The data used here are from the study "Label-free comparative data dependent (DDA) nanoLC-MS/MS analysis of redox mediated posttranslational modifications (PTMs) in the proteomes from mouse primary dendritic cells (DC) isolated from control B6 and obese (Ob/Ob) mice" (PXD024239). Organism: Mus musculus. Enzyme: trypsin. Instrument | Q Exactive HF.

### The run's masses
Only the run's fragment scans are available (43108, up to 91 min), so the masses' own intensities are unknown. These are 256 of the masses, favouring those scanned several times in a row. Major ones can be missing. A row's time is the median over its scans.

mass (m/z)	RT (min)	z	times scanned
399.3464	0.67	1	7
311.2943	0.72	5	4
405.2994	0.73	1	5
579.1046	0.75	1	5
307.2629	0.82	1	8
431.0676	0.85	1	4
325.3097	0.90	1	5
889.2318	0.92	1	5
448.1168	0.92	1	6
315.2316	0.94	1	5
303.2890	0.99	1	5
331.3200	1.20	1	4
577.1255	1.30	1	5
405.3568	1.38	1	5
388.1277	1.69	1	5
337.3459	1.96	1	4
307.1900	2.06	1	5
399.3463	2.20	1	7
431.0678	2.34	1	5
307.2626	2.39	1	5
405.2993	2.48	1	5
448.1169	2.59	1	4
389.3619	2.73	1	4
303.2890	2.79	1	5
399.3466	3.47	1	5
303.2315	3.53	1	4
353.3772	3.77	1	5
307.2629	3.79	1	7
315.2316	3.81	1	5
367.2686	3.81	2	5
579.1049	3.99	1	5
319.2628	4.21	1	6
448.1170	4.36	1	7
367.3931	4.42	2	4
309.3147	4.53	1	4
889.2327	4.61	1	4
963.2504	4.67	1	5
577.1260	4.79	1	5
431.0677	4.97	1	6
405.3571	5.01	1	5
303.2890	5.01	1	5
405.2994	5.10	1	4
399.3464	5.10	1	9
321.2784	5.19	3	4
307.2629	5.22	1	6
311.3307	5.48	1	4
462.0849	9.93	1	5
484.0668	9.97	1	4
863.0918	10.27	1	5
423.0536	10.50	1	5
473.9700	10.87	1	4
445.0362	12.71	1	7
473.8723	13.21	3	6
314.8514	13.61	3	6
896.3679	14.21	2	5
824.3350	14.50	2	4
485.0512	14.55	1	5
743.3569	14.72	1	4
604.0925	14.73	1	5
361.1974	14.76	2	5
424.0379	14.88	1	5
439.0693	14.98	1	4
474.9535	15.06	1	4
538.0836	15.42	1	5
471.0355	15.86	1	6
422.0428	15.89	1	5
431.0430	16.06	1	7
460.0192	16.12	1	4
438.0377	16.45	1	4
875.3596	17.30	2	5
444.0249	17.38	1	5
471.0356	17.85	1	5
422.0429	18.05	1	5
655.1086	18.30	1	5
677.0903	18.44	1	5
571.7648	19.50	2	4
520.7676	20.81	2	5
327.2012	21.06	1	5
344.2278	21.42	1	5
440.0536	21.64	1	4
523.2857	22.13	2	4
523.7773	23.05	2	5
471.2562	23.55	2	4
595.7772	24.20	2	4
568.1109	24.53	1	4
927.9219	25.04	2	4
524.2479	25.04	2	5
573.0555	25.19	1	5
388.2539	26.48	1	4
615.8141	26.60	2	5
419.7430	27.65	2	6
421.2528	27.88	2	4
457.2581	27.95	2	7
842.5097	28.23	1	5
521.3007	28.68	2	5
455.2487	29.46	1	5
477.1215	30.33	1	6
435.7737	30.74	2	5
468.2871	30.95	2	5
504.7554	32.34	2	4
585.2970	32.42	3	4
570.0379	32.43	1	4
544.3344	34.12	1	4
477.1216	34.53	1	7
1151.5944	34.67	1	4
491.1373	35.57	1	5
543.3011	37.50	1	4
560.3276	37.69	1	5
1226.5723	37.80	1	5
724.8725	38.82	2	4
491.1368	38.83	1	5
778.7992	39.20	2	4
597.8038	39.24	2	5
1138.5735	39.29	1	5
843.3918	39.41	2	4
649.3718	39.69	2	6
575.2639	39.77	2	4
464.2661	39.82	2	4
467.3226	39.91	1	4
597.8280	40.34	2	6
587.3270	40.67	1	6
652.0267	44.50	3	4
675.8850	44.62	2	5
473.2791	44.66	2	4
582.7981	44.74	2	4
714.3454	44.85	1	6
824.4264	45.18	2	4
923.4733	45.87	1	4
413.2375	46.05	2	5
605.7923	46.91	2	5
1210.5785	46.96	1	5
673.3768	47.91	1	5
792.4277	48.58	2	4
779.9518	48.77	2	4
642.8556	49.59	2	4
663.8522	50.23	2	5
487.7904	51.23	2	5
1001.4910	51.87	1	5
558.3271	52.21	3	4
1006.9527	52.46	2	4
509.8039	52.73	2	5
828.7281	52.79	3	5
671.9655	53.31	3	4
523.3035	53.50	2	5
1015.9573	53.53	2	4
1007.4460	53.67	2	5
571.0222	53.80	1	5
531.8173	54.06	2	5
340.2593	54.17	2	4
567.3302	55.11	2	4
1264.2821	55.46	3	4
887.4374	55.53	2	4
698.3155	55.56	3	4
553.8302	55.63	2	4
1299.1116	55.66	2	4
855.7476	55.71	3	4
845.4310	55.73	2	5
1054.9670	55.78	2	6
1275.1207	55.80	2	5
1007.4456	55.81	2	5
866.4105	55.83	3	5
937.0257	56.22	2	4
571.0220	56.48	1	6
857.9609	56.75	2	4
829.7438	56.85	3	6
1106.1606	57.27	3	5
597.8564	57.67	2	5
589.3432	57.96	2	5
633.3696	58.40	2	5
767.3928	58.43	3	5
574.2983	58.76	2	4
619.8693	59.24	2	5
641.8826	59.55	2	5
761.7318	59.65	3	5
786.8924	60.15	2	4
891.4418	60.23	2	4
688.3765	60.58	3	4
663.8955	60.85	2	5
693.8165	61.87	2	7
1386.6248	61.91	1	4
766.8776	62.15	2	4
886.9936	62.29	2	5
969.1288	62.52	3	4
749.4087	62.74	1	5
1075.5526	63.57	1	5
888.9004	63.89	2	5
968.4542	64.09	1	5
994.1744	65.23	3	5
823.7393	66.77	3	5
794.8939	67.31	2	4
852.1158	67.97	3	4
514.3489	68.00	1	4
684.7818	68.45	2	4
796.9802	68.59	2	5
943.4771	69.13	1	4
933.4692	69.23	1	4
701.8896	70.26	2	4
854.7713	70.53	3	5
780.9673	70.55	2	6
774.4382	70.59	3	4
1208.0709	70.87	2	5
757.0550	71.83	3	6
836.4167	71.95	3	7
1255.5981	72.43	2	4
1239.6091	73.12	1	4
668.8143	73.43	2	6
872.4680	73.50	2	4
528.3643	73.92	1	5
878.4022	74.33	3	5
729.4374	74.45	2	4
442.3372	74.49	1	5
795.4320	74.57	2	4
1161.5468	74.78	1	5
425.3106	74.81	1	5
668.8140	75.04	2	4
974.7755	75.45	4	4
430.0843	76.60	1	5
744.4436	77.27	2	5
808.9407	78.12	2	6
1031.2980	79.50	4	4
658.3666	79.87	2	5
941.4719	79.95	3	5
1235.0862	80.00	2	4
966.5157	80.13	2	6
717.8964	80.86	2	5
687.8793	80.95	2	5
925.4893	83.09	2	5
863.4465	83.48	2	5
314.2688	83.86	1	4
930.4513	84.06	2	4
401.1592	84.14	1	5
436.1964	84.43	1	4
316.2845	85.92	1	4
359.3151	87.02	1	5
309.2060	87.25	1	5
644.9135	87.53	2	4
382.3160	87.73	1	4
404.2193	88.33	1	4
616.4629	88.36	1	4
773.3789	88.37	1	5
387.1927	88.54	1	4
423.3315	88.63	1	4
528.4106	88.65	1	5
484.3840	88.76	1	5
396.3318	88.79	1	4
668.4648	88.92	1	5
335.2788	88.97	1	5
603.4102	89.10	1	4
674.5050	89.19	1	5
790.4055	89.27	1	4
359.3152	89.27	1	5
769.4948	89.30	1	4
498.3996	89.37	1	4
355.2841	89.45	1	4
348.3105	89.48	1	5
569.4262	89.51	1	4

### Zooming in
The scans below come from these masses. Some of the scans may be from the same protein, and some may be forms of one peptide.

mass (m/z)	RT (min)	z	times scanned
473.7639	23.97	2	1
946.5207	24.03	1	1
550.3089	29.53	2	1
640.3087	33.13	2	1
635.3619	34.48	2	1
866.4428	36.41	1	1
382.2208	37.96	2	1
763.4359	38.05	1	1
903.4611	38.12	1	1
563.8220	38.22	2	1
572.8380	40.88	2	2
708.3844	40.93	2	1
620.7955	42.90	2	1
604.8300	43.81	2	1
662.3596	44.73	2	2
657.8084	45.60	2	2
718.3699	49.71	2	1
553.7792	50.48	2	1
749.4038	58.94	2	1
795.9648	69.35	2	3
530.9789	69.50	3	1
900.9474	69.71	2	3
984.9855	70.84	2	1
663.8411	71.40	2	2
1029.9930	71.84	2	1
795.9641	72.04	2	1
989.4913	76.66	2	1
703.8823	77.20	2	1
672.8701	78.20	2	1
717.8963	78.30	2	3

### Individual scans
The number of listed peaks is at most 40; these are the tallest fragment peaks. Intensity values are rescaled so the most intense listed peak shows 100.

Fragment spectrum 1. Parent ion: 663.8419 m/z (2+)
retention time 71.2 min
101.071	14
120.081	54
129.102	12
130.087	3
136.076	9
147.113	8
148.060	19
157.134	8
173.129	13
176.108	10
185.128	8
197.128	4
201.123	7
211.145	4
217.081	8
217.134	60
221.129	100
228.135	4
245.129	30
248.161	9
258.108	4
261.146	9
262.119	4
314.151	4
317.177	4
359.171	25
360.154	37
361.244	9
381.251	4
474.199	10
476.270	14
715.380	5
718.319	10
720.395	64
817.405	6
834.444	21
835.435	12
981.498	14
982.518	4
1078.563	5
What it could be:
* TFPFNPFDLTK 99%
From: Catalase (Cat, P24270)
Peak assignments: 147.113: y(1); 248.161: y(2); 361.244: y(3); 476.270: y(4); 720.395: y(6); 834.444: y(7); 981.498: y(8); 1078.563: y(9); 129.102: y(1)-H2O; 130.087: y(1)-NH3; 817.405: y(7)-NH3; 221.129: a(2); 217.134: int(FP-CO); 245.129: int(FP); 262.119: int(FN); 359.171: int(PFN); 360.154: int(PFD); 474.199: int(NPFD); 718.319: int(PFNPFD); 120.081: F immonium

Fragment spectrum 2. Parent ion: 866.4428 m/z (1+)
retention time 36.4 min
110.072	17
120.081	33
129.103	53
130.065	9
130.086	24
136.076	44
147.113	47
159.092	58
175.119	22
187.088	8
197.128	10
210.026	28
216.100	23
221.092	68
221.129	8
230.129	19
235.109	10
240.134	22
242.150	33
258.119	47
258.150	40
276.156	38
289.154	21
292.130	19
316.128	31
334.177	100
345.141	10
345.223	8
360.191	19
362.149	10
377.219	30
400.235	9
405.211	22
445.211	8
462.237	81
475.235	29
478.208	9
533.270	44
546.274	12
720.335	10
What it could be:
* YGLAWEK 99%
From: Delta(14)-sterol reductase LBR (Lbr, Q3U9G9)
Peak assignments: 147.113: y(1); 276.156: y(2); 462.237: y(3); 533.270: y(4); 221.092: b(2); 334.177: b(3); 405.211: b(4); 720.335: b(6); 129.103: y(1)-H2O; 377.219: a(4); 242.150: int(GLA); 316.128: int(WE); 136.076: Y immonium; 159.092: W immonium

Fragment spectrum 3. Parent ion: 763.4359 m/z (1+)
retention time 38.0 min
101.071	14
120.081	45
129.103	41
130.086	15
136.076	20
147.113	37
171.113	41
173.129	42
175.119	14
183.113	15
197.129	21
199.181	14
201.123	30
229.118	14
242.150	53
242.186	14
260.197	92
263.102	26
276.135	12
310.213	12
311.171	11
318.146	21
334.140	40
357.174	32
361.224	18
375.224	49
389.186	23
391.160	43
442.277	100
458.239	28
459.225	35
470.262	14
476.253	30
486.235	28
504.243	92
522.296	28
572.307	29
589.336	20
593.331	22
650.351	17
What it could be:
* LGAFDLK 98%
From: Delta(14)-sterol reductase LBR (Lbr, Q3U9G9) (or a close relative)
Peak assignments: 147.113: y(1); 260.197: y(2); 375.224: y(3); 522.296: y(4); 593.331: y(5); 650.351: y(6); 171.113: b(2); 242.150: b(3); 504.243: b(5); 129.103: y(1)-H2O; 242.186: y(2)-H2O; 486.235: b(5)-H2O; 476.253: a(5); 201.123: int(DL-CO); 229.118: int(DL); 263.102: int(FD); 276.135: int(GAF); 334.140: int(AFD); 391.160: int(GAFD); 120.081: F immonium

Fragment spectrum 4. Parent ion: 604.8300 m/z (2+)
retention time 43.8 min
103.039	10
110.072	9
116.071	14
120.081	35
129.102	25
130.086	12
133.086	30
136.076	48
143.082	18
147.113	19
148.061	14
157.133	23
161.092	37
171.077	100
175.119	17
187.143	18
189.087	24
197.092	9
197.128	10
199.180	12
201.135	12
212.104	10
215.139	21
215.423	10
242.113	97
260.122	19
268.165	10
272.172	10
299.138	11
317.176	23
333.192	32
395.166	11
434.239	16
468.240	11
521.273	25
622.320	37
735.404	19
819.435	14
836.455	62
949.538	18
What it could be:
* TSAITLTSTWK 99%
From: Transcription elongation regulator 1 (Tcerg1, Q8CGF7)
Peak assignments: 147.113: y(1); 333.192: y(2); 434.239: y(3); 521.273: y(4); 622.320: y(5); 735.404: y(6); 836.455: y(7); 949.538: y(8); 189.087: b(2); 260.122: b(3); 129.102: y(1)-H2O; 130.086: y(1)-NH3; 171.077: b(2)-H2O; 242.113: b(3)-H2O; 161.092: a(2); 187.143: int(IT-CO); 197.128: int(IT-H2O); 215.139: int(IT)

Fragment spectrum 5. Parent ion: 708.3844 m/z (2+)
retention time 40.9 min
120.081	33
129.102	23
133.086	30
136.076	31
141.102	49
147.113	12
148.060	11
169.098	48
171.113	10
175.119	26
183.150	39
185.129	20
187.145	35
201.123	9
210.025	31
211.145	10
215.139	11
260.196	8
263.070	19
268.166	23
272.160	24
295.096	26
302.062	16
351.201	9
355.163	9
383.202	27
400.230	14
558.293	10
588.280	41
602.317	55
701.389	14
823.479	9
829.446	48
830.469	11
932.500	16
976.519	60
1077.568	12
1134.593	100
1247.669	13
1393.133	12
What it could be:
* APLGTFQVTTPQR 99%
From: Delta(14)-sterol reductase LBR (Lbr, Q3U9G9)
Peak assignments: 175.119: y(1); 400.230: y(3); 602.317: y(5); 701.389: y(6); 351.201: y(6) 2+; 829.446: y(7); 976.519: y(8); 1077.568: y(9); 1134.593: y(10); 1247.669: y(11); 169.098: b(2); 383.202: y(3)-NH3; 141.102: a(2); 171.113: int(LG); 183.150: int(PL-CO); 201.123: int(VT); 211.145: int(PL); 268.166: int(PLG); 272.160: int(LGT); 120.081: F immonium

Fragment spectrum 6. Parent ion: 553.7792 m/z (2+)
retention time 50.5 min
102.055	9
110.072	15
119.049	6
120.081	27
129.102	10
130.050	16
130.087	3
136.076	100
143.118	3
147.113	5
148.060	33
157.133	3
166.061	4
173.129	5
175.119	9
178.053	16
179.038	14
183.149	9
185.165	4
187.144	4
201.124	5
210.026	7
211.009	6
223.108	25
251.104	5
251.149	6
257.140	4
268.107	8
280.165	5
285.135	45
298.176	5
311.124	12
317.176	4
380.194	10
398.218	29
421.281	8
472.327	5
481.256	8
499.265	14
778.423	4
What it could be:
* FHLTPLSYE 99%
From: Splicing factor 3B subunit 3 (Sf3b3, Q921M3)
Peak assignments: 148.060: y(1); 311.124: y(2); 285.135: b(2); 398.218: b(3); 499.265: b(4); 130.050: y(1)-H2O; 481.256: b(4)-H2O; 778.423: b(7)-H2O; 257.140: a(2); 173.129: int(LS-CO); 201.124: int(LS); 223.108: int(SY-CO); 251.104: int(SY); 251.149: int(HL); 280.165: int(PLS-H2O); 298.176: int(PLS); 102.055: E immonium; 110.072: H immonium; 120.081: F immonium; 136.076: Y immonium

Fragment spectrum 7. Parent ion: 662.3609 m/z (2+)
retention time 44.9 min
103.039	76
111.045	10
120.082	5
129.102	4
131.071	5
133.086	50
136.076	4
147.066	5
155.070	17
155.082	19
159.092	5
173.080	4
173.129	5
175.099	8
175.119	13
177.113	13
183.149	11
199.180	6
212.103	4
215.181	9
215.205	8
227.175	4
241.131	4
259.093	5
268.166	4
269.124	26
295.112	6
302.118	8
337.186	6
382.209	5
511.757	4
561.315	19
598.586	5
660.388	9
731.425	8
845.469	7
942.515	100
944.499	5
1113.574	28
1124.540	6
What it could be:
* LPGNPNAVWTVR 99%
From: Splicing factor 3B subunit 3 (Sf3b3, Q921M3)
Peak assignments: 175.119: y(1); 561.315: y(4); 660.388: y(5); 731.425: y(6); 845.469: y(7); 942.515: y(8); 1113.574: y(10); 268.166: b(3); 382.209: b(4); 183.149: a(2); 269.124: int(PGN); 159.092: W immonium

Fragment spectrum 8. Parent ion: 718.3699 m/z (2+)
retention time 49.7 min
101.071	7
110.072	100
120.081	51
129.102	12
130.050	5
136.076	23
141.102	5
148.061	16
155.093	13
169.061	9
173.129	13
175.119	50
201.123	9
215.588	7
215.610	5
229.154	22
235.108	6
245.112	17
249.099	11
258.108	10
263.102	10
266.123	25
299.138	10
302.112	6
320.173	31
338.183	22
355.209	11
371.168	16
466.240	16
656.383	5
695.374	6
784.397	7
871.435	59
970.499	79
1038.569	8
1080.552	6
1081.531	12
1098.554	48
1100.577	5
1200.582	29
What it could be:
* SLHQVSFLFSDR 99%
From: Catalase (Cat, P24270)
Peak assignments: 175.119: y(1); 784.397: y(6); 871.435: y(7); 970.499: y(8); 1098.554: y(9); 201.123: b(2); 338.183: b(3); 466.240: b(4); 1080.552: y(9)-H2O; 1081.531: y(9)-NH3; 320.173: b(3)-H2O; 173.129: a(2); 235.108: int(SF); 266.123: int(HQ); 101.071: Q immonium; 110.072: H immonium; 120.081: F immonium

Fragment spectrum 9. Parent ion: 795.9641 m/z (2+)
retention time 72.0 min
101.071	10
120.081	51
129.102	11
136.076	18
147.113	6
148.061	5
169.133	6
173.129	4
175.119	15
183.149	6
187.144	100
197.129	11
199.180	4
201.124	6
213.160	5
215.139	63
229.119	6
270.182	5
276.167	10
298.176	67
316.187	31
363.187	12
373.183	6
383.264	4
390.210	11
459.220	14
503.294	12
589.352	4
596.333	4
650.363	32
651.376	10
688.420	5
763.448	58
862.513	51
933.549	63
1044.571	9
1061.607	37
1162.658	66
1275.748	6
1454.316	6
What it could be:
* TLTITQAVIFINTR 70%
* TLTITQAVIFLNTR 30%
From: Eukaryotic initiation factor 4A-I (Eif4a1, P60843) (or a close relative)
Peak assignments (first sequence): 175.119: y(1); 276.167: y(2); 390.210: y(3); 503.294: y(4); 650.363: y(5); 763.448: y(6); 862.513: y(7); 933.549: y(8); 1061.607: y(9); 1162.658: y(10); 1275.748: y(11); 215.139: b(2); 316.187: b(3); 373.183: y(3)-NH3; 197.129: b(2)-H2O; 298.176: b(3)-H2O; 187.144: a(2); 213.160: int(VI); 101.071: Q immonium; 120.081: F immonium

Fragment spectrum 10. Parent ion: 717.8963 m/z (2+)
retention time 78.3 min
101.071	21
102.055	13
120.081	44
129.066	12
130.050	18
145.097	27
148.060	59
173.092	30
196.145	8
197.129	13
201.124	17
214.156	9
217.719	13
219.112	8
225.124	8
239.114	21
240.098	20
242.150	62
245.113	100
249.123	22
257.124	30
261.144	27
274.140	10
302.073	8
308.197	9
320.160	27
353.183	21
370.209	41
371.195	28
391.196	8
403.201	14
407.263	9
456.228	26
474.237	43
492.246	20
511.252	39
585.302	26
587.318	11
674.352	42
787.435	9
What it could be:
* TATFAISILQQIE 65%
* TATFAISILQQLE 25%
From: Eukaryotic initiation factor 4A-I (Eif4a1, P60843) (or a close relative)
Peak assignments (first sequence): 148.060: y(1); 261.144: y(2); 173.092: b(2); 274.140: b(3); 492.246: b(5); 130.050: y(1)-H2O; 371.195: y(3)-H2O; 403.201: b(4)-H2O; 474.237: b(5)-H2O; 587.318: b(6)-H2O; 674.352: b(7)-H2O; 787.435: b(8)-H2O; 145.097: a(2); 320.160: int(ATF); 370.209: int(LQQ); 391.196: int(ATFA); 101.071: Q immonium; 102.055: E immonium; 120.081: F immonium

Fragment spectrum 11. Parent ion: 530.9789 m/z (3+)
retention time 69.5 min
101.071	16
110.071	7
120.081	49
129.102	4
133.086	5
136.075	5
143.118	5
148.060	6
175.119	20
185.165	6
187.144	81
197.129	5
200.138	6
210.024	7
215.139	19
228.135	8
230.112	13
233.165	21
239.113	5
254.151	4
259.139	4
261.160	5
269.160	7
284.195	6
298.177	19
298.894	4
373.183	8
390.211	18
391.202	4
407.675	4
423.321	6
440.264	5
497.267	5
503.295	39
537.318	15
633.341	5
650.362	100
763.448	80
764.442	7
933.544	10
What it could be:
* TLTITQAVIFINTR 70%
* TLTITQAVIFLNTR 30%
From: Eukaryotic initiation factor 4A-I (Eif4a1, P60843) (or a close relative)
Peak assignments (first sequence): 175.119: y(1); 390.211: y(3); 503.295: y(4); 650.362: y(5); 763.448: y(6); 215.139: b(2); 259.139: y(2)-NH3; 373.183: y(3)-NH3; 633.341: y(5)-NH3; 197.129: b(2)-H2O; 298.177: b(3)-H2O; 187.144: a(2); 200.138: int(IN-CO); 228.135: int(IN); 230.112: int(TQ); 233.165: int(IF-CO); 261.160: int(IF); 284.195: int(AVI); 101.071: Q immonium; 120.081: F immonium

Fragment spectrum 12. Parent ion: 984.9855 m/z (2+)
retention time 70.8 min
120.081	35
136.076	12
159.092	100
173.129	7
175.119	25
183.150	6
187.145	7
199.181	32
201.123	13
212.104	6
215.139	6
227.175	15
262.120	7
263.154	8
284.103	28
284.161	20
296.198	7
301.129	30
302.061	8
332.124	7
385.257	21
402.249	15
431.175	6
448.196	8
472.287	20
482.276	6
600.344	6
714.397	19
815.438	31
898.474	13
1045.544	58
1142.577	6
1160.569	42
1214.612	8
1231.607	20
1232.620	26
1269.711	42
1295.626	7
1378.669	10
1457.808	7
What it could be:
* LIWNFADFM[+15.9949]TNQSPLR 99%
From: Beta-glucuronidase (Gusb, P12265)
Peak assignments: 175.119: y(1); 385.257: y(3); 472.287: y(4); 600.344: y(5); 714.397: y(6); 815.438: y(7); 1295.626: y(11); 227.175: b(2); 898.474: y(8)-CH4SO; 1045.544: y(9)-CH4SO; 1160.569: y(10)-CH4SO; 1231.607: y(11)-CH4SO; 1378.669: y(12)-CH4SO; 199.181: a(2); 262.120: int(NF); 301.129: int(WN); 448.196: int(WNF); 120.081: F immonium; 159.092: W immonium; 1232.620: y(11)-CH4SO isotope

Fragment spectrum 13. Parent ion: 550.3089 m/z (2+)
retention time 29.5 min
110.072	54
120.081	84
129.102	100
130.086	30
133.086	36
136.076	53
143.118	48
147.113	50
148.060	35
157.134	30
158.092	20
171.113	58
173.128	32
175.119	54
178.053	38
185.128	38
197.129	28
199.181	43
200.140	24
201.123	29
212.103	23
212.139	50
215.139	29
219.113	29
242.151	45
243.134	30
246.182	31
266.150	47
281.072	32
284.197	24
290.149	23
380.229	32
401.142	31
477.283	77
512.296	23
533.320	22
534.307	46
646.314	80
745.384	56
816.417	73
What it could be:
* IGIAVGNNDVK 99%
From: Kinesin-1 heavy chain (Kif5b, Q61768)
Peak assignments: 147.113: y(1); 246.182: y(2); 646.314: y(6); 745.384: y(7); 816.417: y(8); 171.113: b(2); 284.197: b(3); 129.102: y(1)-H2O; 130.086: y(1)-NH3; 143.118: a(2); 242.151: int(GIA); 401.142: int(GNND)

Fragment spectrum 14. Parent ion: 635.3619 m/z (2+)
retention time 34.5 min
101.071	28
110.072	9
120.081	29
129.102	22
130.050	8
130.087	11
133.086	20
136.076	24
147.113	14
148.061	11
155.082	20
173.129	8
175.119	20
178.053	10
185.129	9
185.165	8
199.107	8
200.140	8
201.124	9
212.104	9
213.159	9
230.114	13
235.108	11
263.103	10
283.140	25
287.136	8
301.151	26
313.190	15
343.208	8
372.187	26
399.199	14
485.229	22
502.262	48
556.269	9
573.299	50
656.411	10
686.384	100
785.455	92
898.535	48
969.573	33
What it could be:
* ATQALVLAPTRE 99%
From: Eukaryotic initiation factor 4A-I (Eif4a1, P60843)
Peak assignments: 148.061: y(1); 502.262: y(4); 573.299: y(5); 686.384: y(6); 785.455: y(7); 898.535: y(8); 969.573: y(9); 301.151: b(3); 372.187: b(4); 130.050: y(1)-H2O; 287.136: y(2)-NH3; 556.269: y(5)-NH3; 155.082: b(2)-H2O; 283.140: b(3)-H2O; 185.129: int(AL); 185.165: int(LV-CO); 199.107: int(PT); 212.104: int(TQ-H2O); 213.159: int(LV); 230.114: int(TQ); 313.190: int(QAL); 101.071: Q immonium

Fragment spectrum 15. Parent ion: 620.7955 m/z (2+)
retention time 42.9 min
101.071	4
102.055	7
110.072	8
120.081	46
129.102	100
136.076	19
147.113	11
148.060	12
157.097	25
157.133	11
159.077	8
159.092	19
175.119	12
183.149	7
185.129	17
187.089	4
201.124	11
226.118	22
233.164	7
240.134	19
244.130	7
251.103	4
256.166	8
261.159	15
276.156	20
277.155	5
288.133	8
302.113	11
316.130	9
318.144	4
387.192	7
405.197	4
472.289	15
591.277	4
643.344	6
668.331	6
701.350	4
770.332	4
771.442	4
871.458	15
What it could be:
* GVSAFSTWEKE 99%
From: Transcription elongation regulator 1 (Tcerg1, Q8CGF7) (or a close relative)
Peak assignments: 148.060: y(1); 276.156: y(2); 405.197: y(3); 591.277: y(4); 157.097: b(2); 244.130: b(3); 387.192: y(3)-H2O; 226.118: b(3)-H2O; 129.102: a(2); 159.077: int(SA); 288.133: int(TW); 316.130: int(WE); 102.055: E immonium; 120.081: F immonium; 159.092: W immonium

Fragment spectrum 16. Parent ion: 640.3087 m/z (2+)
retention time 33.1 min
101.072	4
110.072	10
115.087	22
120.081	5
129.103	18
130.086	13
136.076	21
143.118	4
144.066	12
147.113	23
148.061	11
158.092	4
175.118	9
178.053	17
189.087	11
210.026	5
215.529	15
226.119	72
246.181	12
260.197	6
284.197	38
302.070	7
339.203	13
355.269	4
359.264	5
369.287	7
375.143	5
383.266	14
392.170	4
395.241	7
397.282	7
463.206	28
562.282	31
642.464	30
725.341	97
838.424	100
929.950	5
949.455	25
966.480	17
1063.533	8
What it could be:
* DTPQLYVAC[+57.0215]GR 99%
From: Splicing factor 3B subunit 3 (Sf3b3, Q921M3)
Peak assignments: 175.118: y(1); 392.170: y(3); 463.206: y(4); 562.282: y(5); 725.341: y(6); 838.424: y(7); 966.480: y(8); 1063.533: y(9); 158.092: y(1)-NH3; 375.143: y(3)-NH3; 949.455: y(8)-NH3; 189.087: a(2); 226.119: int(PQ); 339.203: int(PQL); 101.072: Q immonium; 136.076: Y immonium

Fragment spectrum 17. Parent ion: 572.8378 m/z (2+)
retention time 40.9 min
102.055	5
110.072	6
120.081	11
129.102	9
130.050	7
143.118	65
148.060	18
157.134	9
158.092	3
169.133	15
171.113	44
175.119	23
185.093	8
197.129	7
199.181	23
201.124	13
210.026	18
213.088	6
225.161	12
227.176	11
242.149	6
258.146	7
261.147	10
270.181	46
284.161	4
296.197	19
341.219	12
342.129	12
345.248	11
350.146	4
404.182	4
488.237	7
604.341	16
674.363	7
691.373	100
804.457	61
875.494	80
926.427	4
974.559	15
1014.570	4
What it could be:
* GIVAISTNTLR 99%
From: Splicing factor 3B subunit 3 (Sf3b3, Q921M3)
Peak assignments: 175.119: y(1); 604.341: y(5); 691.373: y(6); 804.457: y(7); 875.494: y(8); 974.559: y(9); 171.113: b(2); 270.181: b(3); 341.219: b(4); 158.092: y(1)-NH3; 143.118: a(2); 201.124: int(IS)

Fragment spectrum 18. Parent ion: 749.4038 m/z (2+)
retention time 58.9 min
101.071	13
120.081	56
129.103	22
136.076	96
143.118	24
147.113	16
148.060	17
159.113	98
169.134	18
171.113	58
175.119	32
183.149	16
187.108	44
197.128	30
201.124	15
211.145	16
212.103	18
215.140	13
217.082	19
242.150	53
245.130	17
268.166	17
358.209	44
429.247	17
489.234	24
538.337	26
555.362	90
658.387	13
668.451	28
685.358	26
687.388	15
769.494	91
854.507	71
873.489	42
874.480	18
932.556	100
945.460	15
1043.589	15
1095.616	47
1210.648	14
What it could be:
* SVTDYYTLPIGIR 99%
From: Beta-glucuronidase (Gusb, P12265)
Peak assignments: 175.119: y(1); 555.362: y(5); 668.451: y(6); 769.494: y(7); 932.556: y(8); 1095.616: y(9); 1210.648: y(10); 187.108: b(2); 538.337: y(5)-NH3; 159.113: a(2); 143.118: int(IG-CO); 171.113: int(IG); 183.149: int(LP-CO); 197.128: int(TL-H2O); 201.124: int(VT); 211.145: int(LP); 215.140: int(TL); 217.082: int(TD); 268.166: int(PIG); 136.076: Y immonium

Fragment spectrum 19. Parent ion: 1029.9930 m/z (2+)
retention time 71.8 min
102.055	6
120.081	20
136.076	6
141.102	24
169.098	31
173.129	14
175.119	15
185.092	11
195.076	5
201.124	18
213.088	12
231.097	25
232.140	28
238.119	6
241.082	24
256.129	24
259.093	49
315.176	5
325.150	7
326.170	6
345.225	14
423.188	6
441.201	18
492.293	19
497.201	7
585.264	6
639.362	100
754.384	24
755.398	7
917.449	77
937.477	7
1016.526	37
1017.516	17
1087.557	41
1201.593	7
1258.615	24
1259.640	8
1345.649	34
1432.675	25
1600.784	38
What it could be:
* EELSPASSGNAVYDFFIGR 99%
From: Delta(14)-sterol reductase LBR (Lbr, Q3U9G9)
Peak assignments: 175.119: y(1); 232.140: y(2); 345.225: y(3); 492.293: y(4); 639.362: y(5); 754.384: y(6); 917.449: y(7); 1016.526: y(8); 1087.557: y(9); 1201.593: y(10); 1258.615: y(11); 1345.649: y(12); 1432.675: y(13); 1600.784: y(15); 259.093: b(2); 241.082: b(2)-H2O; 441.201: b(4)-H2O; 102.055: a(1); 231.097: a(2); 141.102: int(PA-CO); 169.098: int(PA); 173.129: int(LS-CO); 185.092: int(SP); 201.124: int(LS); 238.119: int(SPA-H2O); 256.129: int(SPA); 120.081: F immonium; 136.076: Y immonium

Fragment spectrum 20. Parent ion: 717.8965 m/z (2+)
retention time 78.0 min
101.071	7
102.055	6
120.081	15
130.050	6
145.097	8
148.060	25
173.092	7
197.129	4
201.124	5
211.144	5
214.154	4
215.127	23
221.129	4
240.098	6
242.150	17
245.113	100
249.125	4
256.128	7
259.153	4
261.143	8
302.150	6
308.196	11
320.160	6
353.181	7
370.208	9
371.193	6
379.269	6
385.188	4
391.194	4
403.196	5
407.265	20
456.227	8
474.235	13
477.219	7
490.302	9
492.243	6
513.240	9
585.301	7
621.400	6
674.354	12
What it could be:
* TATFAISILQQIE 60%
* TATFAISILQQLE 25%
From: Eukaryotic initiation factor 4A-I (Eif4a1, P60843) (or a close relative)
Peak assignments (first sequence): 148.060: y(1); 261.143: y(2); 173.092: b(2); 492.243: b(5); 130.050: y(1)-H2O; 371.193: y(3)-H2O; 256.128: b(3)-H2O; 403.196: b(4)-H2O; 474.235: b(5)-H2O; 674.354: b(7)-H2O; 145.097: a(2); 302.150: int(ATF-H2O); 320.160: int(ATF); 370.208: int(LQQ); 101.071: Q immonium; 102.055: E immonium; 120.081: F immonium

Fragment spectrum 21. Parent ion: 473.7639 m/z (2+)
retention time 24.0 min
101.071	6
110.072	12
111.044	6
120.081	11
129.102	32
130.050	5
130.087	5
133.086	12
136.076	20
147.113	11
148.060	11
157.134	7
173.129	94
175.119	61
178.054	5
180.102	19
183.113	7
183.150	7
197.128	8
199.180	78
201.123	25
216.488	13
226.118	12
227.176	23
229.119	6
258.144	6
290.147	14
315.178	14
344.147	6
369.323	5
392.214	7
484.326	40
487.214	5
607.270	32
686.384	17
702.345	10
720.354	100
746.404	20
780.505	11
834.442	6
What it could be:
* IILSTEDR 90%
From: Delta(14)-sterol reductase LBR (Lbr, Q3U9G9)
Peak assignments: 175.119: y(1); 290.147: y(2); 607.270: y(5); 720.354: y(6); 227.176: b(2); 702.345: y(6)-H2O; 199.180: a(2); 173.129: int(LS-CO); 183.113: int(LS-H2O); 201.123: int(LS)

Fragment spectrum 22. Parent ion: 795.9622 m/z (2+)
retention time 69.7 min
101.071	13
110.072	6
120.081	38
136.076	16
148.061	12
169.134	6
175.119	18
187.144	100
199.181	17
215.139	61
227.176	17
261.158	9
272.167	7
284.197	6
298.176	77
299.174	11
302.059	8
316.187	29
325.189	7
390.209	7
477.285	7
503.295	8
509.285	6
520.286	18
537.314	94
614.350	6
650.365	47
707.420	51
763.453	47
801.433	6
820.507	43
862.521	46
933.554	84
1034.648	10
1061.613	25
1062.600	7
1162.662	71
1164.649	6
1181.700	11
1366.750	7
What it could be:
* TLTITQAVIFINTR 70%
* TLTITQAVIFLNTR 30%
From: Eukaryotic initiation factor 4A-I (Eif4a1, P60843) (or a close relative)
Peak assignments (first sequence): 175.119: y(1); 390.209: y(3); 503.295: y(4); 650.365: y(5); 763.453: y(6); 862.521: y(7); 933.554: y(8); 1061.613: y(9); 1162.662: y(10); 215.139: b(2); 316.187: b(3); 298.176: b(3)-H2O; 187.144: a(2); 284.197: int(AVI); 299.174: int(QAV); 101.071: Q immonium; 120.081: F immonium

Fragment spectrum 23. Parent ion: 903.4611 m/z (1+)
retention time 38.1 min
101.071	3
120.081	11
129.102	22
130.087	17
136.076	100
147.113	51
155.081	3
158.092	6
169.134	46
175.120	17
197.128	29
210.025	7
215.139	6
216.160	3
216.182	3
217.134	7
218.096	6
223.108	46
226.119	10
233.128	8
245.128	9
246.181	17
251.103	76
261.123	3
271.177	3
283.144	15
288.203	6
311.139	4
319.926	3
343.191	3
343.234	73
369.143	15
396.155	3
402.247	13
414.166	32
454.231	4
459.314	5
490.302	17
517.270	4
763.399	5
What it could be:
* SYYFPVK 95%
From: Splicing factor 3B subunit 3 (Sf3b3, Q921M3)
Peak assignments: 147.113: y(1); 246.181: y(2); 343.234: y(3); 490.302: y(4); 251.103: b(2); 414.166: b(3); 129.102: y(1)-H2O; 223.108: a(2); 169.134: int(PV-CO); 197.128: int(PV); 217.134: int(FP-CO); 245.128: int(FP); 283.144: int(YF-CO); 311.139: int(YF); 120.081: F immonium; 136.076: Y immonium

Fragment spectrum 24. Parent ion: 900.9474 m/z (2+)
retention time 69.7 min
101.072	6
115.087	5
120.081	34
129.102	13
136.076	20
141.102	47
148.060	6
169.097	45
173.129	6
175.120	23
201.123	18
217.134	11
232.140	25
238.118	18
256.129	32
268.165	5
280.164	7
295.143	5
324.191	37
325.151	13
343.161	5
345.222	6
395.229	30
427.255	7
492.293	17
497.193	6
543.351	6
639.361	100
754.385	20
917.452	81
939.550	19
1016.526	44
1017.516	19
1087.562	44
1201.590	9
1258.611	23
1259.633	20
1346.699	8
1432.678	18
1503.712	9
Compared with scan 19, the neutral mass is about 258.09 Da lighter. Recurring here: that scan's y(5), y(6), y(7), y(8), y(9), y(10), y(11) and y(13).
What it could be:
* LSPASSGNAVYDFFIGR 99%
From: Delta(14)-sterol reductase LBR (Lbr, Q3U9G9)
Peak assignments: 175.120: y(1); 232.140: y(2); 345.222: y(3); 492.293: y(4); 639.361: y(5); 754.385: y(6); 917.452: y(7); 1016.526: y(8); 1087.562: y(9); 1201.590: y(10); 1258.611: y(11); 1432.678: y(13); 1503.712: y(14); 201.123: b(2); 280.164: b(3)-H2O; 173.129: a(2); 141.102: int(PA-CO); 169.097: int(PA); 238.118: int(SPA-H2O); 256.129: int(SPA); 295.143: int(FF); 343.161: int(SPAS); 120.081: F immonium; 136.076: Y immonium

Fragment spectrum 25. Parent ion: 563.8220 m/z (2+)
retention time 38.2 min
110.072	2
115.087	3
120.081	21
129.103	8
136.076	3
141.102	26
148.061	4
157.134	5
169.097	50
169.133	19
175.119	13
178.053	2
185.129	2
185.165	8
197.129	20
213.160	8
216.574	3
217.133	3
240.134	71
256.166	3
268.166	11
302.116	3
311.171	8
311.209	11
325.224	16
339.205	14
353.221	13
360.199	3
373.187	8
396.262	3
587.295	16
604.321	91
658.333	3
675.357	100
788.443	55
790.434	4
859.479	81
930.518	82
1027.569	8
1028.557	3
What it could be:
* VPAAIAPFQGR 99%
From: Splicing factor 3B subunit 3 (Sf3b3, Q921M3)
Peak assignments: 175.119: y(1); 360.199: y(3); 604.321: y(5); 675.357: y(6); 788.443: y(7); 859.479: y(8); 930.518: y(9); 1027.569: y(10); 197.129: b(2); 268.166: b(3); 339.205: b(4); 587.295: y(5)-NH3; 658.333: y(6)-NH3; 169.133: a(2); 311.209: a(4); 141.102: int(PA-CO); 157.134: int(AI-CO); 169.097: int(PA); 185.129: int(AI); 240.134: int(PAA); 256.166: int(AAI); 353.221: int(PAAI); 373.187: int(PFQ); 120.081: F immonium

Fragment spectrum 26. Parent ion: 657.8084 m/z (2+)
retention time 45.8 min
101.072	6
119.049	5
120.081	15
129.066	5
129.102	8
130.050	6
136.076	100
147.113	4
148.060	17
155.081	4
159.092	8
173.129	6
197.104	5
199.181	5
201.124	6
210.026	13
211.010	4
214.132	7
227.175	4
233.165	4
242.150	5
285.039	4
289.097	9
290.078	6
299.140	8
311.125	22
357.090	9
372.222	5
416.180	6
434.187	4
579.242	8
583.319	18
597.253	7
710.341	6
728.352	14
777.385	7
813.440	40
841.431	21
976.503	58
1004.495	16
What it could be:
* GRWPGSSLYYE 99%
From: Delta(14)-sterol reductase LBR (Lbr, Q3U9G9)
Peak assignments: 148.060: y(1); 311.125: y(2); 214.132: b(2); 728.352: b(7); 841.431: b(8); 1004.495: b(9); 130.050: y(1)-H2O; 197.104: b(2)-NH3; 710.341: b(7)-H2O; 813.440: a(8); 976.503: a(9); 155.081: int(PG); 173.129: int(SL-CO); 201.124: int(SL); 136.076: Y immonium; 159.092: W immonium

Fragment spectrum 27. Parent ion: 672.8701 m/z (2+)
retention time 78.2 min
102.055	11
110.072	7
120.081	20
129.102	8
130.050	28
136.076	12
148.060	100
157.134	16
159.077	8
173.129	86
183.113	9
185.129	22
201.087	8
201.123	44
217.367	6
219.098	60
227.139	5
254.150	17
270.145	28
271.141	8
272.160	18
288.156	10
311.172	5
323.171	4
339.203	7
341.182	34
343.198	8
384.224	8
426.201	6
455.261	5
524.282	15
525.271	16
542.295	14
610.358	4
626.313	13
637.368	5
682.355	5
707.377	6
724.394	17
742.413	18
What it could be:
* SLSALGNVISALAE 85%
From: Kinesin-1 heavy chain (Kif5b, Q61768) (or a close relative)
Peak assignments: 148.060: y(1); 219.098: y(2); 201.123: b(2); 288.156: b(3); 742.413: b(8); 130.050: y(1)-H2O; 201.087: y(2)-H2O; 183.113: b(2)-H2O; 270.145: b(3)-H2O; 341.182: b(4)-H2O; 626.313: b(7)-NH3; 724.394: b(8)-H2O; 173.129: a(2); 157.134: int(AL-CO); 159.077: int(SA); 185.129: int(AL); 254.150: int(LSA-H2O); 271.141: int(GNV); 272.160: int(LSA); 343.198: int(SALA); 384.224: int(LGNV); 102.055: E immonium

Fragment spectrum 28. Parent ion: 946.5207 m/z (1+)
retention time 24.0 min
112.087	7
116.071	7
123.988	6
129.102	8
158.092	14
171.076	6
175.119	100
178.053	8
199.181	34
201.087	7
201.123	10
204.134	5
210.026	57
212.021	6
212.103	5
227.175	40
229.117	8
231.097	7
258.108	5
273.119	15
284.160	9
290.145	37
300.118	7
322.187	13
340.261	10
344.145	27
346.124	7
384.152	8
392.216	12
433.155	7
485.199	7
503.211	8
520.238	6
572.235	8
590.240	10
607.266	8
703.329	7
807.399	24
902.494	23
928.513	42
Same neutral mass as scan 21, in a different charge state and at about the same time. The peaks in common include scan 21's b(2), y(1), y(2) and y(5).
What it could be:
* IILSTEDR 99%
From: Delta(14)-sterol reductase LBR (Lbr, Q3U9G9)
Peak assignments: 175.119: y(1); 290.145: y(2); 520.238: y(4); 607.266: y(5); 227.175: b(2); 340.261: b(3); 503.211: y(4)-NH3; 590.240: y(5)-NH3; 703.329: y(6)-NH3; 199.181: a(2); 928.513: p-H2O; 201.123: int(LS); 231.097: int(TE); 346.124: int(TED); 433.155: int(STED); 112.087: R-NH3 immonium

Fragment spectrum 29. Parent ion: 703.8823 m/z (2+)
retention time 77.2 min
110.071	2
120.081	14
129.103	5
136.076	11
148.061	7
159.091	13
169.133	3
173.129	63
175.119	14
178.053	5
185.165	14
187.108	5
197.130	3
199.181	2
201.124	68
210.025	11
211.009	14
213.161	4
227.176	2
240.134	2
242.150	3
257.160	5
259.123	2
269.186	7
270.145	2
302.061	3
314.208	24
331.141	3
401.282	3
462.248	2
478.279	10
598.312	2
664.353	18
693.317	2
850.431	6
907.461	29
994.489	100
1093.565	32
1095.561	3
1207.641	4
What it could be:
* SLLVSGWWGFVR 99%
From: Delta(14)-sterol reductase LBR (Lbr, Q3U9G9)
Peak assignments: 175.119: y(1); 478.279: y(4); 664.353: y(5); 850.431: y(6); 907.461: y(7); 994.489: y(8); 1093.565: y(9); 201.124: b(2); 314.208: b(3); 257.160: y(2)-NH3; 173.129: a(2); 185.165: int(LV-CO); 187.108: int(VS); 199.181: int(LL-CO); 213.161: int(LV); 227.176: int(LL); 331.141: int(SGW); 120.081: F immonium; 159.091: W immonium

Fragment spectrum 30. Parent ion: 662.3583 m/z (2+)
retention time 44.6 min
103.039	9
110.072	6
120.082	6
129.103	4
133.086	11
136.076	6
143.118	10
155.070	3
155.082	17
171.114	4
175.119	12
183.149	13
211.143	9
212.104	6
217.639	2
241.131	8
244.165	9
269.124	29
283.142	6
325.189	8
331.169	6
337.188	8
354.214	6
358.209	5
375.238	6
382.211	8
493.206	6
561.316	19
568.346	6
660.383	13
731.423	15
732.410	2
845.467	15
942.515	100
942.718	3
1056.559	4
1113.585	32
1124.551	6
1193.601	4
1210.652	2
Same precursor as scan 7 and at about the same time. Shared peaks include that scan's b(4), y(1), y(4), y(5), y(6), y(7), y(8) and y(10).
What it could be:
* LPGNPNAVWTVR 90%
From: Splicing factor 3B subunit 3 (Sf3b3, Q921M3)
Peak assignments: 175.119: y(1); 375.238: y(3); 561.316: y(4); 660.383: y(5); 731.423: y(6); 845.467: y(7); 942.515: y(8); 1056.559: y(9); 1113.585: y(10); 1210.652: y(11); 211.143: b(2); 382.211: b(4); 358.209: y(3)-NH3; 1193.601: y(11)-NH3; 183.149: a(2); 354.214: a(4); 143.118: int(AV-CO); 155.082: int(PG); 171.114: int(AV); 212.104: int(NP); 269.124: int(PGN); 283.142: int(PNA)

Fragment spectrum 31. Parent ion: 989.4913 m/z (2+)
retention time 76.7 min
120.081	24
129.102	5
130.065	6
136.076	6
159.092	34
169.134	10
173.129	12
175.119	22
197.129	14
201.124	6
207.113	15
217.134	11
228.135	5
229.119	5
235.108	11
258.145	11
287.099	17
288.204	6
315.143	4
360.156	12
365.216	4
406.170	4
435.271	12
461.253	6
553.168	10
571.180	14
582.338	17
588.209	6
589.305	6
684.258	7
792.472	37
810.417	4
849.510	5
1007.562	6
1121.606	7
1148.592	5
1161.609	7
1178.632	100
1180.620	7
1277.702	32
What it could be:
* DGNWDLVGNNTPIFFIR 99%
From: Catalase (Cat, P24270)
Peak assignments: 175.119: y(1); 288.204: y(2); 435.271: y(3); 582.338: y(4); 792.472: y(6); 1007.562: y(8); 1121.606: y(9); 1178.632: y(10); 1277.702: y(11); 287.099: b(3); 588.209: b(5); 1161.609: y(10)-NH3; 571.180: b(5)-NH3; 684.258: b(6)-NH3; 201.124: int(DL-CO); 229.119: int(DL); 120.081: F immonium; 159.092: W immonium

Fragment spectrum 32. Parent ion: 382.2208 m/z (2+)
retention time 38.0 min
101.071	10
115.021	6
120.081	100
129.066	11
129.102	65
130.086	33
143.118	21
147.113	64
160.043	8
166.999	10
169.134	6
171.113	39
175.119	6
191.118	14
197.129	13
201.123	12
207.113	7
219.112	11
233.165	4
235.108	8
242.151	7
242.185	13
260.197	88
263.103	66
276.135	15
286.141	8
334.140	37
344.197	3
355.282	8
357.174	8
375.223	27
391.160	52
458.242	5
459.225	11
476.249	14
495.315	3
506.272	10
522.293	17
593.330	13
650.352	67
Same neutral mass as scan 3, in a different charge state and at about the same time. Shared peaks include scan 3's b(2), b(3), y(1), y(2), y(3), y(4), y(5) and y(6).
What it could be:
* LGAFDLK 98%
From: Delta(14)-sterol reductase LBR (Lbr, Q3U9G9) (or a close relative)
Peak assignments: 147.113: y(1); 260.197: y(2); 375.223: y(3); 522.293: y(4); 593.330: y(5); 650.352: y(6); 171.113: b(2); 242.151: b(3); 129.102: y(1)-H2O; 130.086: y(1)-NH3; 242.185: y(2)-H2O; 143.118: a(2); 101.071: int(GA-CO); 129.066: int(GA); 191.118: int(AF-CO); 219.112: int(AF); 235.108: int(FD-CO); 263.103: int(FD); 276.135: int(GAF); 334.140: int(AFD); 391.160: int(GAFD); 120.081: F immonium

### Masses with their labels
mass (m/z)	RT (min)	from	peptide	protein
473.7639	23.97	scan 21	IILSTEDR	Lbr
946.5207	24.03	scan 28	IILSTEDR	Lbr
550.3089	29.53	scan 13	IGIAVGNNDVK	Kif5b
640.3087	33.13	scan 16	DTPQLYVAC[+57.0215]GR	Sf3b3
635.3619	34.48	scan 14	ATQALVLAPTRE	Eif4a1
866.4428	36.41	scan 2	YGLAWEK	Lbr
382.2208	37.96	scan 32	LGAFDLK	Lbr (or a close relative)
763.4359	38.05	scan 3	LGAFDLK	Lbr (or a close relative)
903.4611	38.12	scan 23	SYYFPVK	Sf3b3
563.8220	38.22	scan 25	VPAAIAPFQGR	Sf3b3
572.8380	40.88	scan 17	GIVAISTNTLR	Sf3b3
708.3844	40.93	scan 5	APLGTFQVTTPQR	Lbr
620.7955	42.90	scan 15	GVSAFSTWEKE	Tcerg1 (or a close relative)
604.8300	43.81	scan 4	TSAITLTSTWK	Tcerg1
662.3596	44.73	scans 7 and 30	LPGNPNAVWTVR	Sf3b3
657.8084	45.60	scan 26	GRWPGSSLYYE	Lbr
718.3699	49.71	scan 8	SLHQVSFLFSDR	Cat
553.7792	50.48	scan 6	FHLTPLSYE	Sf3b3
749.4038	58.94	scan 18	SVTDYYTLPIGIR	Gusb
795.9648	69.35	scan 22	TLTITQAVIFINTR (I or L uncertain)	Eif4a1 (or a close relative)
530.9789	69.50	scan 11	TLTITQAVIFINTR (I or L uncertain)	Eif4a1 (or a close relative)
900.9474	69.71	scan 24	LSPASSGNAVYDFFIGR	Lbr
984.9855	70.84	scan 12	LIWNFADFM[+15.9949]TNQSPLR	Gusb
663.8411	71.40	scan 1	TFPFNPFDLTK	Cat
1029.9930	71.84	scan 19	EELSPASSGNAVYDFFIGR	Lbr
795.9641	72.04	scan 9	TLTITQAVIFINTR (I or L uncertain)	Eif4a1 (or a close relative)
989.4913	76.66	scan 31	DGNWDLVGNNTPIFFIR	Cat
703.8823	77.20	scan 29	SLLVSGWWGFVR	Lbr
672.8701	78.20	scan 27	SLSALGNVISALAE	Kif5b (or a close relative)
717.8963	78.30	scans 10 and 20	TATFAISILQQIE (I or L uncertain)	Eif4a1 (or a close relative)

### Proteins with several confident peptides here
- Scans 1, 8 and 31: 3 peptides of Catalase (Cat, P24270). These scans cover residues 140-156, 192-203 and 291-301 of its 527 residues.
- Scans 2, 3, 5, 19, 21, 24, 26, 28, 29 and 32: 8 peptides of Delta(14)-sterol reductase LBR (Lbr, Q3U9G9). These scans cover residues 14-24, 163-170, 203-215, 365-383, 389-395, 544-555 and 606-612 of its 626 residues. 1 of the peptides could also come from a close relative.
- Scans 4 and 15: 2 peptides of Transcription elongation regulator 1 (Tcerg1, Q8CGF7). These scans cover residues 676-686 and 970-980 of its 1100 residues. 1 of the peptides could also come from a close relative.
- Scans 6, 7, 16, 17, 23, 25 and 30: 6 peptides of Splicing factor 3B subunit 3 (Sf3b3, Q921M3). These scans cover residues 419-429, 452-463, 729-737, 753-763, 948-958 and 1165-1171 of its 1217 residues.
- Scans 9, 10, 11, 14, 20 and 22: 3 peptides of Eukaryotic initiation factor 4A-I (Eif4a1, P60843). These scans cover residues 83-95, 100-111 and 269-282 of its 406 residues. 2 of the peptides could also come from a close relative.
- Scans 12 and 18: 2 peptides of Beta-glucuronidase (Gusb, P12265). These scans cover residues 311-323 and 581-596 of its 648 residues.
- Scans 13 and 27: 2 peptides of Kinesin-1 heavy chain (Kif5b, Q61768). These scans cover residues 257-270 and 565-575 of its 963 residues. 1 of the peptides could also come from a close relative.